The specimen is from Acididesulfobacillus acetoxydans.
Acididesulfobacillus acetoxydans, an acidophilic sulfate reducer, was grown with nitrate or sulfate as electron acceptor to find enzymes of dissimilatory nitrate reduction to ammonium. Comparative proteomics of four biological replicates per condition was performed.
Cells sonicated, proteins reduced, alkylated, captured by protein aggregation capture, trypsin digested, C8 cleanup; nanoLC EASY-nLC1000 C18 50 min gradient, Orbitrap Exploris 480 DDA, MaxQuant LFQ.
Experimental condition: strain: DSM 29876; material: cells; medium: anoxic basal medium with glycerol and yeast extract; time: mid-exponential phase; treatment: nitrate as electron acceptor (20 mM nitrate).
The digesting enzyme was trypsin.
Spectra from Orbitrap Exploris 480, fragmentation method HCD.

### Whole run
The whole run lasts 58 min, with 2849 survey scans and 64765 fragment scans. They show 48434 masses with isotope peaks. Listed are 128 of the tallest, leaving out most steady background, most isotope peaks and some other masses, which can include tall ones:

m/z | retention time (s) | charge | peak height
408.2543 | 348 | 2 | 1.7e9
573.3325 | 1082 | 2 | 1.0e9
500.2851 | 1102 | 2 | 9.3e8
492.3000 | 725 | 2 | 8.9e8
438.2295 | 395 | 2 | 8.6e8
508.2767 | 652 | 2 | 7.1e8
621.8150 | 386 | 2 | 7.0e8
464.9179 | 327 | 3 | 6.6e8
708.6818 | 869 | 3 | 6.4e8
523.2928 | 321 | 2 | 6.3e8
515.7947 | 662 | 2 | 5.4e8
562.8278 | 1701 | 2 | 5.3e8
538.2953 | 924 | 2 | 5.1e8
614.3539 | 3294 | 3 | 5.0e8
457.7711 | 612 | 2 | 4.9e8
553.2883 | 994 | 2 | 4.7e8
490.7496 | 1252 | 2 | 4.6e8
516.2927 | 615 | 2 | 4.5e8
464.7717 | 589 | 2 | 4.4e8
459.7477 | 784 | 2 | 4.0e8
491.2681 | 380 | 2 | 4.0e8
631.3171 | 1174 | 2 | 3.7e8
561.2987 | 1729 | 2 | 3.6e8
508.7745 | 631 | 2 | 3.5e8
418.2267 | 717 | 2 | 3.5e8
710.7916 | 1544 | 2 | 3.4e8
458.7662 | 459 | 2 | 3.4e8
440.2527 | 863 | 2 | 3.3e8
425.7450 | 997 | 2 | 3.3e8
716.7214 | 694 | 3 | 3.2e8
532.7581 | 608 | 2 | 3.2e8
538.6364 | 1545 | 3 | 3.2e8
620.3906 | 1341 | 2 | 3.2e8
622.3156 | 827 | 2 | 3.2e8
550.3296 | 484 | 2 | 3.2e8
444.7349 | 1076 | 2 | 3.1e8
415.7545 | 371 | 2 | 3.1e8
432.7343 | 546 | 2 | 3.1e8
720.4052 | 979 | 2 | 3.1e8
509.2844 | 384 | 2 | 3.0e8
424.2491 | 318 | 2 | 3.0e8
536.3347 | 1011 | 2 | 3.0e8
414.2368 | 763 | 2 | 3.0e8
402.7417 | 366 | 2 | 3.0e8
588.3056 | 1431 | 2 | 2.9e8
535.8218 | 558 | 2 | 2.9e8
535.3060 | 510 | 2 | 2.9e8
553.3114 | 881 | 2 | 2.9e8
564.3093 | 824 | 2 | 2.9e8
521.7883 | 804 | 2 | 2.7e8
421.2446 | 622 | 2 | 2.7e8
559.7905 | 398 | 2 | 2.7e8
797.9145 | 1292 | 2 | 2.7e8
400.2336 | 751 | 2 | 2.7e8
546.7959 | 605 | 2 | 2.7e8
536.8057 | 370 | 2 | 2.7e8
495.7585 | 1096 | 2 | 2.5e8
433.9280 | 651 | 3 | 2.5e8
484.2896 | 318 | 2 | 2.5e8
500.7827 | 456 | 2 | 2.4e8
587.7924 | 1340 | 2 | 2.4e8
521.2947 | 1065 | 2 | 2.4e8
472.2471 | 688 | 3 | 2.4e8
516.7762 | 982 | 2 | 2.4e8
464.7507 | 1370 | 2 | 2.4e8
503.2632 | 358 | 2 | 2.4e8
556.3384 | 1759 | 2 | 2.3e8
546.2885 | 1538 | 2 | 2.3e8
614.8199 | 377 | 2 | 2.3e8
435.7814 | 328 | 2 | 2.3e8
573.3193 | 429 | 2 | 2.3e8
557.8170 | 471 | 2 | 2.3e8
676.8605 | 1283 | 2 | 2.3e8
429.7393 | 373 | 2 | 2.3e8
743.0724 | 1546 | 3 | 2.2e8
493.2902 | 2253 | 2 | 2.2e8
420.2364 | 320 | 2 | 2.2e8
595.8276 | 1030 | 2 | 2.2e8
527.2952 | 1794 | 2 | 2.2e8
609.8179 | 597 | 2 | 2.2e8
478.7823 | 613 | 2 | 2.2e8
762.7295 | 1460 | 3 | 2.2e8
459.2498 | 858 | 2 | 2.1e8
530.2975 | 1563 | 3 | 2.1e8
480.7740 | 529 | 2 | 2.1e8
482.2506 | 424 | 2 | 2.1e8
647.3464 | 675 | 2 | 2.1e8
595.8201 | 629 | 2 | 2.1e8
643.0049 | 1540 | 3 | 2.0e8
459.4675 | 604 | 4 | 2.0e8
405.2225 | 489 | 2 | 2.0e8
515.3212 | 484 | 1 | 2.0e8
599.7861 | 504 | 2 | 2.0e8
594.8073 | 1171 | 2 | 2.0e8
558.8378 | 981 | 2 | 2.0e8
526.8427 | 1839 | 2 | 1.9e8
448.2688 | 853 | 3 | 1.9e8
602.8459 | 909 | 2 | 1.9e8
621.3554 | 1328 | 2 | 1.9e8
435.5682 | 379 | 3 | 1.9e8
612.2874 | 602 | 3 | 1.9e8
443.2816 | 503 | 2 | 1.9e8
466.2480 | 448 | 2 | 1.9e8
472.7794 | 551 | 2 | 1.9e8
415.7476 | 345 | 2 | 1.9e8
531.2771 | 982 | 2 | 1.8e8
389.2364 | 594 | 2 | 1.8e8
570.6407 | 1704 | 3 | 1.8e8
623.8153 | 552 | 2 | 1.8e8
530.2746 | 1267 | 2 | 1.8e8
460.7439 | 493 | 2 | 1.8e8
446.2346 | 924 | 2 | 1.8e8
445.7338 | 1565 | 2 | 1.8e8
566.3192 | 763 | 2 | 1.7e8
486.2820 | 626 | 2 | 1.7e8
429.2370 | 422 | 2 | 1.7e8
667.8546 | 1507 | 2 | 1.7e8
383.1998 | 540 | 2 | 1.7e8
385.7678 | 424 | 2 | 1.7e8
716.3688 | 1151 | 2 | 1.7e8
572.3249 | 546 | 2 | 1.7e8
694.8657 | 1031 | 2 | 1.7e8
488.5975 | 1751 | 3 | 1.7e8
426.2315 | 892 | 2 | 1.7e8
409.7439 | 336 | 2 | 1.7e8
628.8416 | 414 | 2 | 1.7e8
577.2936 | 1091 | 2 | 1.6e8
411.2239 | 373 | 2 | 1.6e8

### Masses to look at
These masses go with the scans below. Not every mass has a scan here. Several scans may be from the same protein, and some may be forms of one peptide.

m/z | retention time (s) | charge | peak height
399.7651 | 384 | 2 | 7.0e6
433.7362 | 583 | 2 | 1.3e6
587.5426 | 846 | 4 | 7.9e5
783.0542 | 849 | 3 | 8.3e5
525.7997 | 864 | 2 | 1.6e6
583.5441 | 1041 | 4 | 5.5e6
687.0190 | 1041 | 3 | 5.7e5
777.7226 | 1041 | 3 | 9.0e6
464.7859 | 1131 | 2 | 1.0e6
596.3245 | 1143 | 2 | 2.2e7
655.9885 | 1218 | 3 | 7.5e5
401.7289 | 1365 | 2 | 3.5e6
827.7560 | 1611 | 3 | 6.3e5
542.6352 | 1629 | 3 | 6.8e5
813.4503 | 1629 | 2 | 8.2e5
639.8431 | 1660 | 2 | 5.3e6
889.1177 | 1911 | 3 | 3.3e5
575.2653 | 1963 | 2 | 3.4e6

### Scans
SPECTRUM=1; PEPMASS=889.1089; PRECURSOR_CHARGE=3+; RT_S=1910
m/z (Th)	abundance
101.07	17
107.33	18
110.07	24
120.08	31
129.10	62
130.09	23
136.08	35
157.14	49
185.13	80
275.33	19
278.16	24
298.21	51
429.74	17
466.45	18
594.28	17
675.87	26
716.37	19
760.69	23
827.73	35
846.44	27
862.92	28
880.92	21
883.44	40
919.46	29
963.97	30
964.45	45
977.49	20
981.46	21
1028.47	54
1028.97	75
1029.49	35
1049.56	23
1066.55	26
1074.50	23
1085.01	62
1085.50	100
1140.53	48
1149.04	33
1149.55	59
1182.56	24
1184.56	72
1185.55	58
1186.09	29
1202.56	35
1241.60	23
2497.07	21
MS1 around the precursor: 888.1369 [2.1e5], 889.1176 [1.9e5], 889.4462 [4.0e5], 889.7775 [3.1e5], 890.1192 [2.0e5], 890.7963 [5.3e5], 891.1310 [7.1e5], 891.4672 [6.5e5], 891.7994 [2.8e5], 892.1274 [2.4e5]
Potential peptides:
#1 LALAQLEDSYRHSDFGGTPLSEMK (0.90)
Protein: Tetratricopeptide tpr 2 repeat protein (DEACI_0533, A0A8S0WWI7)
Matched peaks: 101.07 imm Q | 110.07 imm H | 120.08 imm F | 129.10 y1-H2O | 130.09 y1-NH3 | 136.08 imm Y | 157.14 a2 | 185.13 b2 | 278.16 y2 | 298.21 b3 | 862.92 y15²⁺ | 883.44 precursor-NH3³⁺ | 919.46 y9 | 981.46 b18²⁺ | 1028.47 y18²⁺ | 1028.97 y18²⁺ M+1 | 1066.55 y10 | 1085.01 y19²⁺ | 1085.50 y19²⁺ M+1 | 1140.53 y20-NH3²⁺ | 1149.04 y20²⁺ | 1149.55 y20²⁺ M+1 | 1184.56 y21²⁺ | 1186.09 b22-NH3²⁺

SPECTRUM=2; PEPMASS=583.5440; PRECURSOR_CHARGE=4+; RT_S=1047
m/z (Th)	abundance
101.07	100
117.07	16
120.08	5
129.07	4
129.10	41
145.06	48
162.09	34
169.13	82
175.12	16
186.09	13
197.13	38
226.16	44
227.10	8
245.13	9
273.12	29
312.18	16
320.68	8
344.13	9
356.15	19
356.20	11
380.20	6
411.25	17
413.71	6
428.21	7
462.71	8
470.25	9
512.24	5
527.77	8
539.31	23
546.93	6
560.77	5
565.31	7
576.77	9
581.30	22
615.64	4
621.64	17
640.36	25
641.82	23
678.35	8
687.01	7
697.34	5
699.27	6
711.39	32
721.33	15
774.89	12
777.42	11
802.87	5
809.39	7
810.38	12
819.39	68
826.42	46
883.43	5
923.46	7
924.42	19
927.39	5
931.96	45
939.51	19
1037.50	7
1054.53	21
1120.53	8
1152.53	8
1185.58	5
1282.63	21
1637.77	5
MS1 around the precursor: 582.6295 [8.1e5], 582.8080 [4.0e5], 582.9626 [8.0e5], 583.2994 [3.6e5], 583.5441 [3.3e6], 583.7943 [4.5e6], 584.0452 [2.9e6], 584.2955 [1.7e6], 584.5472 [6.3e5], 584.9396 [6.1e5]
Potential peptides:
#1 SGQPVPKPEEPMDLDATQVHR (0.99)
Protein: non-specific serine/threonine protein kinase (DEACI_0839, A0A8S0WHJ5)
Matched peaks: 101.07 imm Q | 117.07 a2 | 145.06 b2 | 169.13 int PV-CO | 175.12 y1 | 186.09 int GQ | 197.13 int PV | 226.16 int PK | 227.10 int PE | 245.13 a3 | 273.12 b3 | 312.18 y2 | 320.68 y5²⁺ | 344.13 int PMD | 356.15 int PEE | 356.20 y6²⁺ | 411.25 y3 | 413.71 y7²⁺ | 428.21 y11³⁺ | 470.25 y8²⁺ | 527.77 y9²⁺ | 539.31 y4 | 581.30 int PKPEE | 621.64 y16³⁺ | 640.36 y5 | 641.82 y11²⁺ | 678.35 int PKPEEP | 687.01 y18³⁺ | 697.34 y12-H2O²⁺ | 699.27 int PEEPMD | 711.39 y6 | 809.39 y7-NH3 | 810.38 y14-H2O²⁺ | 819.39 y14²⁺ | 826.42 y7 | 883.43 y15²⁺ | 923.46 y16-NH3²⁺ | 931.96 y16²⁺ | 939.51 y8 | 1037.50 y9-NH3 | 1054.53 y9 | 1185.58 y10 | 1282.63 y11 | 1637.77 y14

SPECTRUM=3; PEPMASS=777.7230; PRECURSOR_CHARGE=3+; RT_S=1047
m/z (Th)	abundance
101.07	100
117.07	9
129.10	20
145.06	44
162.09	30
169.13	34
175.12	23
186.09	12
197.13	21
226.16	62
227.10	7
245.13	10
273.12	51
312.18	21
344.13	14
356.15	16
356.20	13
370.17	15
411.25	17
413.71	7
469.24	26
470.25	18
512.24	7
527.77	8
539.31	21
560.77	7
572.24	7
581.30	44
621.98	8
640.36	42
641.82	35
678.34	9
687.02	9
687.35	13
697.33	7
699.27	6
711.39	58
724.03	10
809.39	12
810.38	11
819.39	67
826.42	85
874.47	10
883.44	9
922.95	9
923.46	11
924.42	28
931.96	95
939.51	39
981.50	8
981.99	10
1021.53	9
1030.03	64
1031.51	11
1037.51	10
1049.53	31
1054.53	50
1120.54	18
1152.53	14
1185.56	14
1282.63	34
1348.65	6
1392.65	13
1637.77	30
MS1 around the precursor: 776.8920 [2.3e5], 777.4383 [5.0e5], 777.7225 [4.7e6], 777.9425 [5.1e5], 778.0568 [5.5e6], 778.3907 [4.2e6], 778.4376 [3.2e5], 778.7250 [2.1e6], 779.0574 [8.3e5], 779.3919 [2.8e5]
The same neutral mass as scan 2, at another charge and at about the same time. Shared peaks include scan 2's y9²⁺, y11, y11²⁺, y14, y14²⁺, y15²⁺, y16²⁺ and y18³⁺.
Potential peptides:
#1 SGQPVPKPEEPMDLDATQVHR (0.99)
Protein: non-specific serine/threonine protein kinase (DEACI_0839, A0A8S0WHJ5)
Matched peaks: 101.07 imm Q | 117.07 a2 | 145.06 b2 | 169.13 int PV-CO | 175.12 y1 | 186.09 int GQ | 197.13 int PV | 226.16 int PK | 227.10 int PE | 245.13 a3 | 273.12 b3 | 312.18 y2 | 344.13 int PMD | 356.15 int PEE | 356.20 y6²⁺ | 370.17 b4 | 411.25 y3 | 413.71 y7²⁺ | 469.24 b5 | 470.25 y8²⁺ | 527.77 y9²⁺ | 539.31 y4 | 572.24 int PMDLD | 581.30 int PKPEE | 640.36 y5 | 641.82 y11²⁺ | 687.02 y18³⁺ | 687.35 y18³⁺ M+1 | 697.33 y12-H2O²⁺ | 699.27 int PEEPMD | 711.39 y6 | 809.39 y7-NH3 | 810.38 y14-H2O²⁺ | 819.39 y14²⁺ | 826.42 y7 | 883.44 y15²⁺ | 922.95 y16-H2O²⁺ | 923.46 y16-H2O²⁺ M+1 | 931.96 y16²⁺ | 939.51 y8 | 981.50 y17²⁺ | 1030.03 y18²⁺ | 1037.51 y9-NH3 | 1049.53 b10 | 1054.53 y9 | 1282.63 y11 | 1392.65 b13 | 1637.77 y14

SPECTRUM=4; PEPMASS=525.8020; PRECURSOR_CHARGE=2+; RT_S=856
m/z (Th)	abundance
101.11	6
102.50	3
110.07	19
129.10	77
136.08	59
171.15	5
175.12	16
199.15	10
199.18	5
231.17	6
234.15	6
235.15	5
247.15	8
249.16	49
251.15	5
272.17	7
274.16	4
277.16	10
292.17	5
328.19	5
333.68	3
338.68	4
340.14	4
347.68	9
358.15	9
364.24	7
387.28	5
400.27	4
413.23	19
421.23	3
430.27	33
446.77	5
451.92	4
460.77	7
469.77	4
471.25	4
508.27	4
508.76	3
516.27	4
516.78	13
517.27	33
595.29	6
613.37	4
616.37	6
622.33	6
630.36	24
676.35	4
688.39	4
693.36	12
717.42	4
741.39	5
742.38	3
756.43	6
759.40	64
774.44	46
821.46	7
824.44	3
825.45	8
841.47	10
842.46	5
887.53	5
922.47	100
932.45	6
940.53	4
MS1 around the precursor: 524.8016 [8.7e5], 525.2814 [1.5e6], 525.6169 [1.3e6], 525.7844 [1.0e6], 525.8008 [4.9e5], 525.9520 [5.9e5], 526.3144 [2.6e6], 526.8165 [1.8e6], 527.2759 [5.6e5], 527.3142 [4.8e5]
Potential peptides:
#1 YLGTSVPVSK (0.99)
Protein: Cobalamin B12-binding domain protein (DEACI_0850, A0A8S0W202)
Matched peaks: 101.11 imm K | 129.10 y1-H2O | 136.08 imm Y | 234.15 y2 | 249.16 a2 | 277.16 b2 | 430.27 y4 | 616.37 y6 | 717.42 y7 | 756.43 y8-H2O | 774.44 y8 | 887.53 y9
Further peaks fit a co-eluting peptide: GYHLYVGGNGGVKPR, charge 3, m/z 525.28; its peaks: 175.12 y1 | 272.17 y2 | 358.15 b3 | 400.27 y3 | 841.47 y9 | 940.53 y10

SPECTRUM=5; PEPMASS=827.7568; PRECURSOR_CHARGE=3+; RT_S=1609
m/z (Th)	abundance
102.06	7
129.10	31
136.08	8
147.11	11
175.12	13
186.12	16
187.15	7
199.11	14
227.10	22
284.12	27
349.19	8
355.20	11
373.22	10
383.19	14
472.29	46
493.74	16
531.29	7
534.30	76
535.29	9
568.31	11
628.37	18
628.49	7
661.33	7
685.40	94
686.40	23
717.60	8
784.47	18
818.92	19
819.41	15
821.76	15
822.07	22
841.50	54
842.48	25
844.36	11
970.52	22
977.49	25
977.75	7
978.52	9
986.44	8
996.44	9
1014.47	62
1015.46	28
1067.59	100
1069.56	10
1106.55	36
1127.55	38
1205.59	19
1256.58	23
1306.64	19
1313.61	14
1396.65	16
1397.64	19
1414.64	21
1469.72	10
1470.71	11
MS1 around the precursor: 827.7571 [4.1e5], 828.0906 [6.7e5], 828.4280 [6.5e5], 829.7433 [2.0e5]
Potential peptides:
#1 TAGQSHFDGLIEGTPEGVGGVPISR (0.99)
Protein: Cobalamin B12-binding domain protein (DEACI_0850, A0A8S0W202)
Matched peaks: 102.06 imm E | 175.12 y1 | 199.11 int TP | 227.10 int PE | 284.12 int PEG | 383.19 int PEGV | 472.29 y4 | 534.30 y11²⁺ | 628.37 y6 | 685.40 y7 | 784.47 y8 | 821.76 precursor-H2O³⁺ | 822.07 precursor-NH3³⁺ | 841.50 y9 | 844.36 b8 | 970.52 y10 | 996.44 b10-H2O | 1014.47 b10 | 1067.59 y11 | 1127.55 b11 | 1256.58 b12 | 1313.61 b13 | 1396.65 b14-H2O | 1397.64 b14-NH3 | 1414.64 b14

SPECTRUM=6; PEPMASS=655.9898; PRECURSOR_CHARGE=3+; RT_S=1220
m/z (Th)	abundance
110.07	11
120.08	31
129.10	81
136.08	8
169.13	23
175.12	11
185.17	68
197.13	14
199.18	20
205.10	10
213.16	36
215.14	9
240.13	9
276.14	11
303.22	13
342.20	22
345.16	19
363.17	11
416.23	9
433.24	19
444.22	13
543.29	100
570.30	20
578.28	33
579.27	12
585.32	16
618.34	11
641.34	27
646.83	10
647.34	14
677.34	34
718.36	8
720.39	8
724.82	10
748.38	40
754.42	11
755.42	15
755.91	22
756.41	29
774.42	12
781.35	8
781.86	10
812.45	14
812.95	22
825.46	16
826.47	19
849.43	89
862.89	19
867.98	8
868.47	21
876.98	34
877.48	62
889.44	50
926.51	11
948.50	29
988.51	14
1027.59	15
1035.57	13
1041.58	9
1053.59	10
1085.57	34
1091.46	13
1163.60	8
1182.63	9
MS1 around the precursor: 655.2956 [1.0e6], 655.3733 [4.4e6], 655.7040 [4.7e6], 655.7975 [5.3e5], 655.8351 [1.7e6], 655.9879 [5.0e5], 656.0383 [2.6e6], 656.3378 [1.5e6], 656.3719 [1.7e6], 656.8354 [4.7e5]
Potential peptides:
#1 IKYLDELDEEDNADKR (0.90)
Protein: Cobalamin B12-binding domain protein (DEACI_0850, A0A8S0W202)
Matched peaks: 136.08 imm Y | 175.12 y1 | 303.22 y2 | 585.32 y5-H2O | 724.82 y12²⁺ | 781.35 y13²⁺ | 781.86 y13²⁺ M+1 | 862.89 y14²⁺ | 1091.46 y9
Further peaks fit a co-eluting peptide: FGGTVTAVSMGGAR, charge 2, m/z 655.83; its peaks: 205.10 b2 | 363.17 b4 | 578.28 y6 | 677.34 y7 | 748.38 y8 | 849.43 y9 | 948.50 y10 | 1163.60 y13

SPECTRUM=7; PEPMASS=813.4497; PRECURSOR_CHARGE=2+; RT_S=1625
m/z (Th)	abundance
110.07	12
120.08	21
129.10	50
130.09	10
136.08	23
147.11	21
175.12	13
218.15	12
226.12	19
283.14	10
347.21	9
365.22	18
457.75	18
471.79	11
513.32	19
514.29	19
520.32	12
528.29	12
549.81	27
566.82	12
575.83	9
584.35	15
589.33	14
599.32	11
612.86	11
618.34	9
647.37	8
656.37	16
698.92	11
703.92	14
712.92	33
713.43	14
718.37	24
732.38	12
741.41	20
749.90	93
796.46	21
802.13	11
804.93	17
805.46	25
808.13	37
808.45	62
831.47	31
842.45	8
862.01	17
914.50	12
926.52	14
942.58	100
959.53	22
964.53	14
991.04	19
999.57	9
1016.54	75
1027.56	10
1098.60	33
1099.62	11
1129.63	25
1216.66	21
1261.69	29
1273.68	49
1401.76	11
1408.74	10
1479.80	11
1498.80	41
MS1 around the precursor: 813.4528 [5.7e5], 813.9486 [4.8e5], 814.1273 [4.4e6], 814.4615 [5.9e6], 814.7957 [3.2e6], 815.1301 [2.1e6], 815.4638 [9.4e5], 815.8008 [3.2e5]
Potential peptides:
#1 RLGQYPQAIAYFAK (0.99)
Protein: Tetratricopeptide tpr 2 repeat protein (DEACI_0533, A0A8S0WWI7)
Matched peaks: 120.08 imm F | 129.10 y1-H2O | 130.09 y1-NH3 | 136.08 imm Y | 147.11 y1 | 218.15 y2 | 365.22 y3 | 457.75 b8²⁺ | 514.29 b9²⁺ | 528.29 y4 | 549.81 b10²⁺ | 599.32 y5 | 618.34 b5 | 804.93 precursor-NH3²⁺ | 914.50 b8 | 999.57 a9 | 1027.56 b9 | 1098.60 b10 | 1261.69 b11 | 1408.74 b12 | 1479.80 b13
Further peaks fit a co-eluting peptide: KRLDSLTKPQGSLGQLEEIATR, charge 3, m/z 814.13; its peaks: 175.12 y1 | 347.21 y3 | 513.32 b4 | 589.33 y5 | 718.37 y6 | 942.58 b8 | 959.53 y8 | 1016.54 y9 | 1129.63 y10 | 1216.66 y11 | 1273.68 y12 | 1498.80 y14

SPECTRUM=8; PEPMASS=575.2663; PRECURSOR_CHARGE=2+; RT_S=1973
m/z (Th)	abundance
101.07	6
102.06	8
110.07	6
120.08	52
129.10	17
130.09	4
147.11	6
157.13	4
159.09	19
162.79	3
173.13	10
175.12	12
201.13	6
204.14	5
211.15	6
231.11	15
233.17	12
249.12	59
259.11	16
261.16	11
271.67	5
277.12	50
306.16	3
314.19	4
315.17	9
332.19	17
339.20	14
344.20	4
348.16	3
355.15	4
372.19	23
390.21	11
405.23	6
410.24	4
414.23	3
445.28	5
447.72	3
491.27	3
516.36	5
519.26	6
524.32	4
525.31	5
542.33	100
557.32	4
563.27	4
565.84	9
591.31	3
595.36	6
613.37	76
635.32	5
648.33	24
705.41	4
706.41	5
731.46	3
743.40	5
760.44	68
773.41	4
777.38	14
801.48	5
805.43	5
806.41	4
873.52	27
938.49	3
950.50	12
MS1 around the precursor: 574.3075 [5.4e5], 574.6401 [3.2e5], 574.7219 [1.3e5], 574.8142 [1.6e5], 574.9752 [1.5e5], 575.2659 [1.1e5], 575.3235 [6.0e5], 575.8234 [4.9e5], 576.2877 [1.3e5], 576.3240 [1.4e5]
Potential peptides:
#1 EGWEGWVMR (0.90)
Protein: Cupin domain protein (DEACI_2450, A0A8S0WZ21)
Matched peaks: 102.06 a1 | 159.09 imm W | 175.12 y1 | 306.16 y2 | 355.15 b3-H2O | 405.23 y3 | 591.31 y4 | 648.33 y5 | 777.38 y6
Further peaks fit a co-eluting peptide: EFLFAPLQGK, charge 2, m/z 575.32; its peaks: 147.11 y1 | 204.14 y2 | 277.12 b2 | 332.19 y3 | 390.21 b3 | 445.28 y4 | 542.33 y5 | 613.37 y6 | 760.44 y7 | 873.52 y8

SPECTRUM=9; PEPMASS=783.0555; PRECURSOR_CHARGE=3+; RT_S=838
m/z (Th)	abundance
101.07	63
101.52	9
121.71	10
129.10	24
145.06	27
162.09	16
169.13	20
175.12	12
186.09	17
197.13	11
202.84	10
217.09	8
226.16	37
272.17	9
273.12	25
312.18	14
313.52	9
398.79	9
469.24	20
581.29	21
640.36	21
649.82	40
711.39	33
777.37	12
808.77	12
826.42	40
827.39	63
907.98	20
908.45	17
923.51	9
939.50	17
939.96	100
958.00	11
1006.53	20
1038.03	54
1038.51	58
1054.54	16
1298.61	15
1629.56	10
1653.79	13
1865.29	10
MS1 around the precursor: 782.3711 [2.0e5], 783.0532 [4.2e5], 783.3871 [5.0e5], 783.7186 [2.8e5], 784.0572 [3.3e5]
Relative to scan 3, this peptide measures about 16.00 Da heavier. Recurring here: that scan's b5, y1, y2, y5, y6, y7, y8 and y9. Moved by the same mass, divided by the ion's charge: scan 3's y11 to 1298.61, y11²⁺ to 649.82, y14 to 1653.79, y14²⁺ to 827.39, y16²⁺ to 939.96.
Potential peptides:
#1 SGQPVPKPEEPM(+15.99)DLDATQVHR (0.99)
Protein: non-specific serine/threonine protein kinase (DEACI_0839, A0A8S0WHJ5)
Matched peaks: 101.07 imm Q | 145.06 b2 | 169.13 int PV-CO | 175.12 y1 | 186.09 int GQ | 197.13 int PV | 226.16 int PK | 273.12 b3 | 312.18 y2 | 469.24 b5 | 581.29 int PKPEE | 640.36 y5 | 649.82 y11²⁺ | 711.39 y6 | 777.37 precursor-NH3³⁺ | 826.42 y7 | 827.39 y14²⁺ | 939.50 y8 | 939.96 y16²⁺ | 1038.03 y18²⁺ | 1054.54 y9 | 1298.61 y11 | 1653.79 y14

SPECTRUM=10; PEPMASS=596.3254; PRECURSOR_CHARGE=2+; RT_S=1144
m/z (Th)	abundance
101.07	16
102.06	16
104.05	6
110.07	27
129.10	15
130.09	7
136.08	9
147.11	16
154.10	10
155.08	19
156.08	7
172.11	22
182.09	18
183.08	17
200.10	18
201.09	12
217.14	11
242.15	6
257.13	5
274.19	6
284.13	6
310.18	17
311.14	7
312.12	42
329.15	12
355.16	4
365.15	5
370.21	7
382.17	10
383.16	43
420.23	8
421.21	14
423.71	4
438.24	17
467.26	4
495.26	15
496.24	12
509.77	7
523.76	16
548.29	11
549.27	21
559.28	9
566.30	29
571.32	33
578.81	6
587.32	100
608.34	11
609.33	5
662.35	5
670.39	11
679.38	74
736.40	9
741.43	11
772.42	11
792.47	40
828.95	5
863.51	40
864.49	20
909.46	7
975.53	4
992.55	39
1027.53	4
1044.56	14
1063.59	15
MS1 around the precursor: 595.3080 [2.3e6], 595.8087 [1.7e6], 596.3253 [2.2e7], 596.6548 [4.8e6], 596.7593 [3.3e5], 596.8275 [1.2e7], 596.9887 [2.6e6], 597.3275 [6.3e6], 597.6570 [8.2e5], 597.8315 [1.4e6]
Potential peptides:
#1 QAEALLQQYK (0.99)
Protein: non-specific serine/threonine protein kinase (DEACI_0839, A0A8S0WHJ5)
Matched peaks: 101.07 a1 | 102.06 imm E | 129.10 y1-H2O | 130.09 y1-NH3 | 136.08 imm Y | 147.11 y1 | 172.11 a2 | 182.09 b2-H2O | 183.08 b2-NH3 | 200.10 b2 | 201.09 int AE | 242.15 int LQ | 257.13 int QQ | 310.18 y2 | 311.14 b3-H2O | 312.12 b3-NH3 | 329.15 b3 | 370.21 int LQQ | 382.17 b4-H2O | 383.16 b4-NH3 | 421.21 y3-NH3 | 438.24 y3 | 495.26 b5-H2O | 496.24 b5-NH3 | 548.29 y4-H2O | 549.27 y4-NH3 | 566.30 y4 | 587.32 precursor-H2O²⁺ | 608.34 b6-H2O | 609.33 b6-NH3 | 662.35 y5-NH3 | 679.38 y5 | 736.40 b7-H2O | 792.47 y6 | 863.51 y7 | 975.53 y8-NH3 | 992.55 y8 | 1027.53 b9-H2O | 1063.59 y9
Further peaks fit a co-eluting peptide: GTLHWVSAGHAVPAEVR, charge 3, m/z 596.32; its peaks: 274.19 y2 | 571.32 y5 | 670.39 y6 | 741.43 y7 | 909.46 b9

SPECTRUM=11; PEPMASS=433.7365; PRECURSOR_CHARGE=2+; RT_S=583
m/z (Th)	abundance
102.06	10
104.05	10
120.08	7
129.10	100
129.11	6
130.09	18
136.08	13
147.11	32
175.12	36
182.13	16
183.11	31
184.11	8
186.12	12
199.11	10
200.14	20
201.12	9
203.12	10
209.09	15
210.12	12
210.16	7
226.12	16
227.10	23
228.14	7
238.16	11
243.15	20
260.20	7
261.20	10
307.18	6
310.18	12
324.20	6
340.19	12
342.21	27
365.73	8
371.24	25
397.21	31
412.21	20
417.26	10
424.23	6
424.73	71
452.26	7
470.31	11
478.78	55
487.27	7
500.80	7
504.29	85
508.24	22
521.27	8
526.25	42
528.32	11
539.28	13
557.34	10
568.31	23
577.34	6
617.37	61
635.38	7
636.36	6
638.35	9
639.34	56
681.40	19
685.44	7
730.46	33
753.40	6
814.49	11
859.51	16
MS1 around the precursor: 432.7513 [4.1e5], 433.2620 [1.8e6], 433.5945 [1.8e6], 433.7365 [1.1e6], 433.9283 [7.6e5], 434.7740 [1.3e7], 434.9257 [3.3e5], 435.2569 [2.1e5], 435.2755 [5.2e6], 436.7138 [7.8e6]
Potential peptides:
#1 QVIESYK (0.99)
Protein: Tetratricopeptide tpr 2 repeat protein (DEACI_0533, A0A8S0WWI7)
Matched peaks: 102.06 imm E | 129.10 y1-H2O | 130.09 y1-NH3 | 136.08 imm Y | 147.11 y1 | 200.14 a2 | 210.12 b2-H2O | 228.14 b2 | 310.18 y2 | 397.21 y3 | 424.73 precursor-H2O²⁺ | 452.26 b4-H2O | 508.24 y4-H2O | 526.25 y4 | 539.28 b5-H2O | 639.34 y5
Further peaks fit a co-eluting peptide: NKVPEILSNKR, charge 3, m/z 433.26; its peaks: 175.12 y1 | 243.15 b2 | 342.21 b3 | 417.26 y3 | 504.29 y4 | 568.31 b5 | 617.37 y5 | 681.40 b6 | 730.46 y6 | 859.51 y7

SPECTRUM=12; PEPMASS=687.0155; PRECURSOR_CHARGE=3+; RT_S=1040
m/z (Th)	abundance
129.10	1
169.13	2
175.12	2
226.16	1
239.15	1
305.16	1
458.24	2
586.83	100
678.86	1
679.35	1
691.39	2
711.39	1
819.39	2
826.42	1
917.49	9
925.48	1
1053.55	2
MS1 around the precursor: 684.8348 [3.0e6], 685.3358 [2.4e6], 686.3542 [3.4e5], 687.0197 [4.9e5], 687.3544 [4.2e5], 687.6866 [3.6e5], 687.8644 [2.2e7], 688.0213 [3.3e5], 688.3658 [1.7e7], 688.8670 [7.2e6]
Against scan 2, this peptide measures about 272.12 Da lighter. The two peak together, so the shorter may have broken off the longer in the ion source. The peaks in common include that scan's y1, y6, y7 and y14²⁺.
Potential peptides:
#1 PVPKPEEPMDLDATQVHR (0.60)
Protein: non-specific serine/threonine protein kinase (DEACI_0839, A0A8S0WHJ5), if the peptide is right
Matched peaks: 169.13 a2 | 175.12 y1 | 711.39 y6 | 819.39 y14²⁺ | 826.42 y7

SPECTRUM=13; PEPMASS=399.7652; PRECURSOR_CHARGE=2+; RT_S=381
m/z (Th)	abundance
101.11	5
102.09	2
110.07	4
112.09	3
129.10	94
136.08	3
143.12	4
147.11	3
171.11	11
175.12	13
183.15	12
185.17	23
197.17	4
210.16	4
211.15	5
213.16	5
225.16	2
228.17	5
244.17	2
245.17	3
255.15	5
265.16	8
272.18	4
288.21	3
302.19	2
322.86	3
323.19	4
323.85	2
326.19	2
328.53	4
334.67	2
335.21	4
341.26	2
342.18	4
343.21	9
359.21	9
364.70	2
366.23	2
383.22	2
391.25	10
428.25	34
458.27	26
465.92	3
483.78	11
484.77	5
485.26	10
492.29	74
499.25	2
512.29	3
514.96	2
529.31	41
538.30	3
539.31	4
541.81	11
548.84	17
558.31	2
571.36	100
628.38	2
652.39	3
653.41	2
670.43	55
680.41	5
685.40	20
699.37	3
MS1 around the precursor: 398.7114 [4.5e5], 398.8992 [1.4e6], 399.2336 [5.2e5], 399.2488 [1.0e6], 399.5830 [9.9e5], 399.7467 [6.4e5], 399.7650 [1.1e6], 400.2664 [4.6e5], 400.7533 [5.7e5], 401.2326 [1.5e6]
Potential peptides:
#1 KVLVSPR (0.99)
Protein: Cupin domain protein (DEACI_2450, A0A8S0WZ21)
Matched peaks: 101.11 a1 | 112.09 imm R-NH3 | 175.12 y1 | 210.16 b2-H2O | 211.15 b2-NH3 | 228.17 b2 | 255.15 y2-NH3 | 272.18 y2 | 341.26 b3 | 342.18 y3-NH3 | 359.21 y3 | 391.25 precursor-NH3²⁺ | 458.27 y4 | 571.36 y5 | 653.41 y6-NH3 | 670.43 y6

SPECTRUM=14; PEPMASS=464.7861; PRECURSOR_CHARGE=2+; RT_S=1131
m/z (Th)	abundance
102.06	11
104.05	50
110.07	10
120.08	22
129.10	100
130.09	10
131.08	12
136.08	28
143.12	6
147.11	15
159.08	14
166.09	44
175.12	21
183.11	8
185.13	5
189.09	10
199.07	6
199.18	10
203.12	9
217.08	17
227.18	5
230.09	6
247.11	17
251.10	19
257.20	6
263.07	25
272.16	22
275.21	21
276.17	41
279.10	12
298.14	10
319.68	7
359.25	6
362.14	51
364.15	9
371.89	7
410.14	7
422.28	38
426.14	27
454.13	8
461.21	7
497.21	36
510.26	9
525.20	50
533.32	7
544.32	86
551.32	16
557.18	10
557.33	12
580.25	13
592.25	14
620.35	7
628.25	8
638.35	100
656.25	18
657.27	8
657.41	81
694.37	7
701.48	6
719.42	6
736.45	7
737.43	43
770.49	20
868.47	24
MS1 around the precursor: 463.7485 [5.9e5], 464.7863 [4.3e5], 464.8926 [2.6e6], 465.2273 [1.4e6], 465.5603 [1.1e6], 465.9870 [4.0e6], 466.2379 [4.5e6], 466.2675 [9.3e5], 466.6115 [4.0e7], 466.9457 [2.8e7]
Potential peptides:
#1 SAILGQALR (0.99)
Protein: Uncharacterized protein (DEACI_2101, A0A8S0Y0G9)
Matched peaks: 131.08 a2 | 159.08 b2 | 175.12 y1 | 272.16 b3 | 359.25 y3 | 544.32 y5 | 657.41 y6 | 737.43 b8-NH3 | 770.49 y7
Further peaks fit a co-eluting peptide: VM(+15.99)DYMVSEFKK, charge 3, m/z 464.89; its peaks: 147.11 y1 | 247.11 b2 | 275.21 y2 | 362.14 b3 | 422.28 y3 | 525.20 b4 | 638.35 y5 | 656.25 b5 | 868.47 y7

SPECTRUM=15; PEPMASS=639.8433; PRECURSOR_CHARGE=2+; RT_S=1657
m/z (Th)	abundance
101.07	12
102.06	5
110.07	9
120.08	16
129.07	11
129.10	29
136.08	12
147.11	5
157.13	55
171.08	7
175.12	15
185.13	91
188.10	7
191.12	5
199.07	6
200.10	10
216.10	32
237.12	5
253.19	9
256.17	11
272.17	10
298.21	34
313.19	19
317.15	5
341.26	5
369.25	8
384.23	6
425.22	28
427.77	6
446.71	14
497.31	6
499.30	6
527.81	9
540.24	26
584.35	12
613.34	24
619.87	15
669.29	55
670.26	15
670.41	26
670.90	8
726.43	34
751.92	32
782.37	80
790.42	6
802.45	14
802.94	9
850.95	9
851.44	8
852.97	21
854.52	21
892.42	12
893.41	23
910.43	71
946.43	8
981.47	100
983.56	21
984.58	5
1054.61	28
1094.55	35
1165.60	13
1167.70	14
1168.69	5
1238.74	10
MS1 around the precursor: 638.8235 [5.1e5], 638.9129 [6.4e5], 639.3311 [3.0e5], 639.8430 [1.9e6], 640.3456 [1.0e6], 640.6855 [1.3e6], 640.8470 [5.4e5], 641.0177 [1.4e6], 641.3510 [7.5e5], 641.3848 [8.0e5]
Potential peptides:
#1 LALAQLEDSYR (0.99)
Protein: Tetratricopeptide tpr 2 repeat protein (DEACI_0533, A0A8S0WWI7)
Matched peaks: 101.07 imm Q | 102.06 imm E | 136.08 imm Y | 157.13 a2 | 175.12 y1 | 185.13 b2 | 200.10 int AQ | 256.17 int ALA | 298.21 b3 | 313.19 int LAQ | 341.26 a4 | 369.25 b4 | 384.23 int ALAQ | 425.22 y3 | 446.71 y7-H2O²⁺ | 497.31 b5 | 540.24 y4 | 669.29 y5 | 782.37 y6 | 892.42 y7-H2O | 893.41 y7-NH3 | 910.43 y7 | 981.47 y8 | 1094.55 y9 | 1165.60 y10
Further peaks fit a co-eluting peptide: TNTTYTALAEKLNLNPR, charge 3, m/z 640.68; its peaks: 216.10 b2 | 272.17 y2 | 317.15 b3 | 499.30 y4 | 613.34 y5 | 726.43 y6 | 854.52 y7 | 1054.61 y9 | 1167.70 y10

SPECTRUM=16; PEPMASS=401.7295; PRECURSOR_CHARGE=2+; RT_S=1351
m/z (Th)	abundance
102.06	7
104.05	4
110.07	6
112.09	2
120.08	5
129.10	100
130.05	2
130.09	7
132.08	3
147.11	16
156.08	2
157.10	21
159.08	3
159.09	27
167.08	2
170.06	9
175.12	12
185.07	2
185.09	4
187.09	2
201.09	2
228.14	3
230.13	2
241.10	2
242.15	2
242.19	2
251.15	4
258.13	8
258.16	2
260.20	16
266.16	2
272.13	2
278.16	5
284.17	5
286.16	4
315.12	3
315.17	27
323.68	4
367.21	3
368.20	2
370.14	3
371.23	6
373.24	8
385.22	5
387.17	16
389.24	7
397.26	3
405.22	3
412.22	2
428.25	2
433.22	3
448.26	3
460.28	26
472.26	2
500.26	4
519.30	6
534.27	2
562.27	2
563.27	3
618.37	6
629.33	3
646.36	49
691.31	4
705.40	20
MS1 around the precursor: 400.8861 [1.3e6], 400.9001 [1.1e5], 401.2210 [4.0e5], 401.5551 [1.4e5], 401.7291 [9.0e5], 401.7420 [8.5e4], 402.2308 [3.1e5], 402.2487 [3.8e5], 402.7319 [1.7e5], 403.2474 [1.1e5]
Potential peptides:
#1 GVWAELK (0.98)
Protein: Protein translocase subunit SecE (secE, A0A8S0XV98)
Matched peaks: 102.06 imm E | 129.10 a2 | 130.09 y1-NH3 | 147.11 y1 | 157.10 b2 | 159.09 imm W | 201.09 int AE | 230.13 int WA-CO | 242.19 y2-H2O | 258.13 int WA | 260.20 y2 | 286.16 int VW | 315.17 y5-NH3²⁺ | 323.68 y5²⁺ | 371.23 y3-H2O | 387.17 int WAE | 389.24 y3 | 460.28 y4 | 500.26 int WAEL | 629.33 y5-NH3 | 646.36 y5

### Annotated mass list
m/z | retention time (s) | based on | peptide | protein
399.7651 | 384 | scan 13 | KVLVSPR | Cupin domain protein (A0A8S0WZ21)
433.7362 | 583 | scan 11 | QVIESYK | Tetratricopeptide tpr 2 repeat protein (A0A8S0WWI7)
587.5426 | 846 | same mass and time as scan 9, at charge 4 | SGQPVPKPEEPM(+15.99)DLDATQVHR | non-specific serine/threonine protein kinase (A0A8S0WHJ5)
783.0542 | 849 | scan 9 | SGQPVPKPEEPM(+15.99)DLDATQVHR | non-specific serine/threonine protein kinase (A0A8S0WHJ5)
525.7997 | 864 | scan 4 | YLGTSVPVSK | Cobalamin B12-binding domain protein (A0A8S0W202)
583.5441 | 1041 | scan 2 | SGQPVPKPEEPMDLDATQVHR | non-specific serine/threonine protein kinase (A0A8S0WHJ5)
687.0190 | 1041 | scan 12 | PVPKPEEPMDLDATQVHR (uncertain) | non-specific serine/threonine protein kinase (A0A8S0WHJ5), if the peptide is right
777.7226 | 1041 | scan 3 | SGQPVPKPEEPMDLDATQVHR | non-specific serine/threonine protein kinase (A0A8S0WHJ5)
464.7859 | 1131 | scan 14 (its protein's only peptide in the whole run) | SAILGQALR | Uncharacterized protein (A0A8S0Y0G9) (rests on one peptide)
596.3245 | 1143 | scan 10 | QAEALLQQYK | non-specific serine/threonine protein kinase (A0A8S0WHJ5)
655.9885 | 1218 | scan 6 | IKYLDELDEEDNADKR | Cobalamin B12-binding domain protein (A0A8S0W202)
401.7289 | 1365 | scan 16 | GVWAELK | secE
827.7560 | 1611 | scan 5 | TAGQSHFDGLIEGTPEGVGGVPISR | Cobalamin B12-binding domain protein (A0A8S0W202)
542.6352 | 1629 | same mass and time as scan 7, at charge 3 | RLGQYPQAIAYFAK | Tetratricopeptide tpr 2 repeat protein (A0A8S0WWI7)
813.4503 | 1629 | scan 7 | RLGQYPQAIAYFAK | Tetratricopeptide tpr 2 repeat protein (A0A8S0WWI7)
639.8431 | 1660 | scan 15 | LALAQLEDSYR | Tetratricopeptide tpr 2 repeat protein (A0A8S0WWI7)
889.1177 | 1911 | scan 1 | LALAQLEDSYRHSDFGGTPLSEMK | Tetratricopeptide tpr 2 repeat protein (A0A8S0WWI7)
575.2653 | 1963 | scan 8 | EGWEGWVMR | Cupin domain protein (A0A8S0WZ21)

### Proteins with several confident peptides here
- Scans 1, 7, 11 and 15: 4 peptides of Tetratricopeptide tpr 2 repeat protein (DEACI_0533, A0A8S0WWI7). These scans cover residues 108-114, 155-178 and 189-202 of its 233 residues.
- Scans 2, 3, 9 and 10: 2 peptides of non-specific serine/threonine protein kinase (DEACI_0839, A0A8S0WHJ5). These scans cover residues 270-290 and 367-376 of its 565 residues. Scan 12 may belong here too.
- Scans 4, 5 and 6: 3 peptides of Cobalamin B12-binding domain protein (DEACI_0850, A0A8S0W202). These scans cover residues 127-151, 492-507 and 650-659 of its 748 residues.
- Scans 8 and 13: 2 peptides of Cupin domain protein (DEACI_2450, A0A8S0WZ21). These scans cover residues 25-40 of its 115 residues.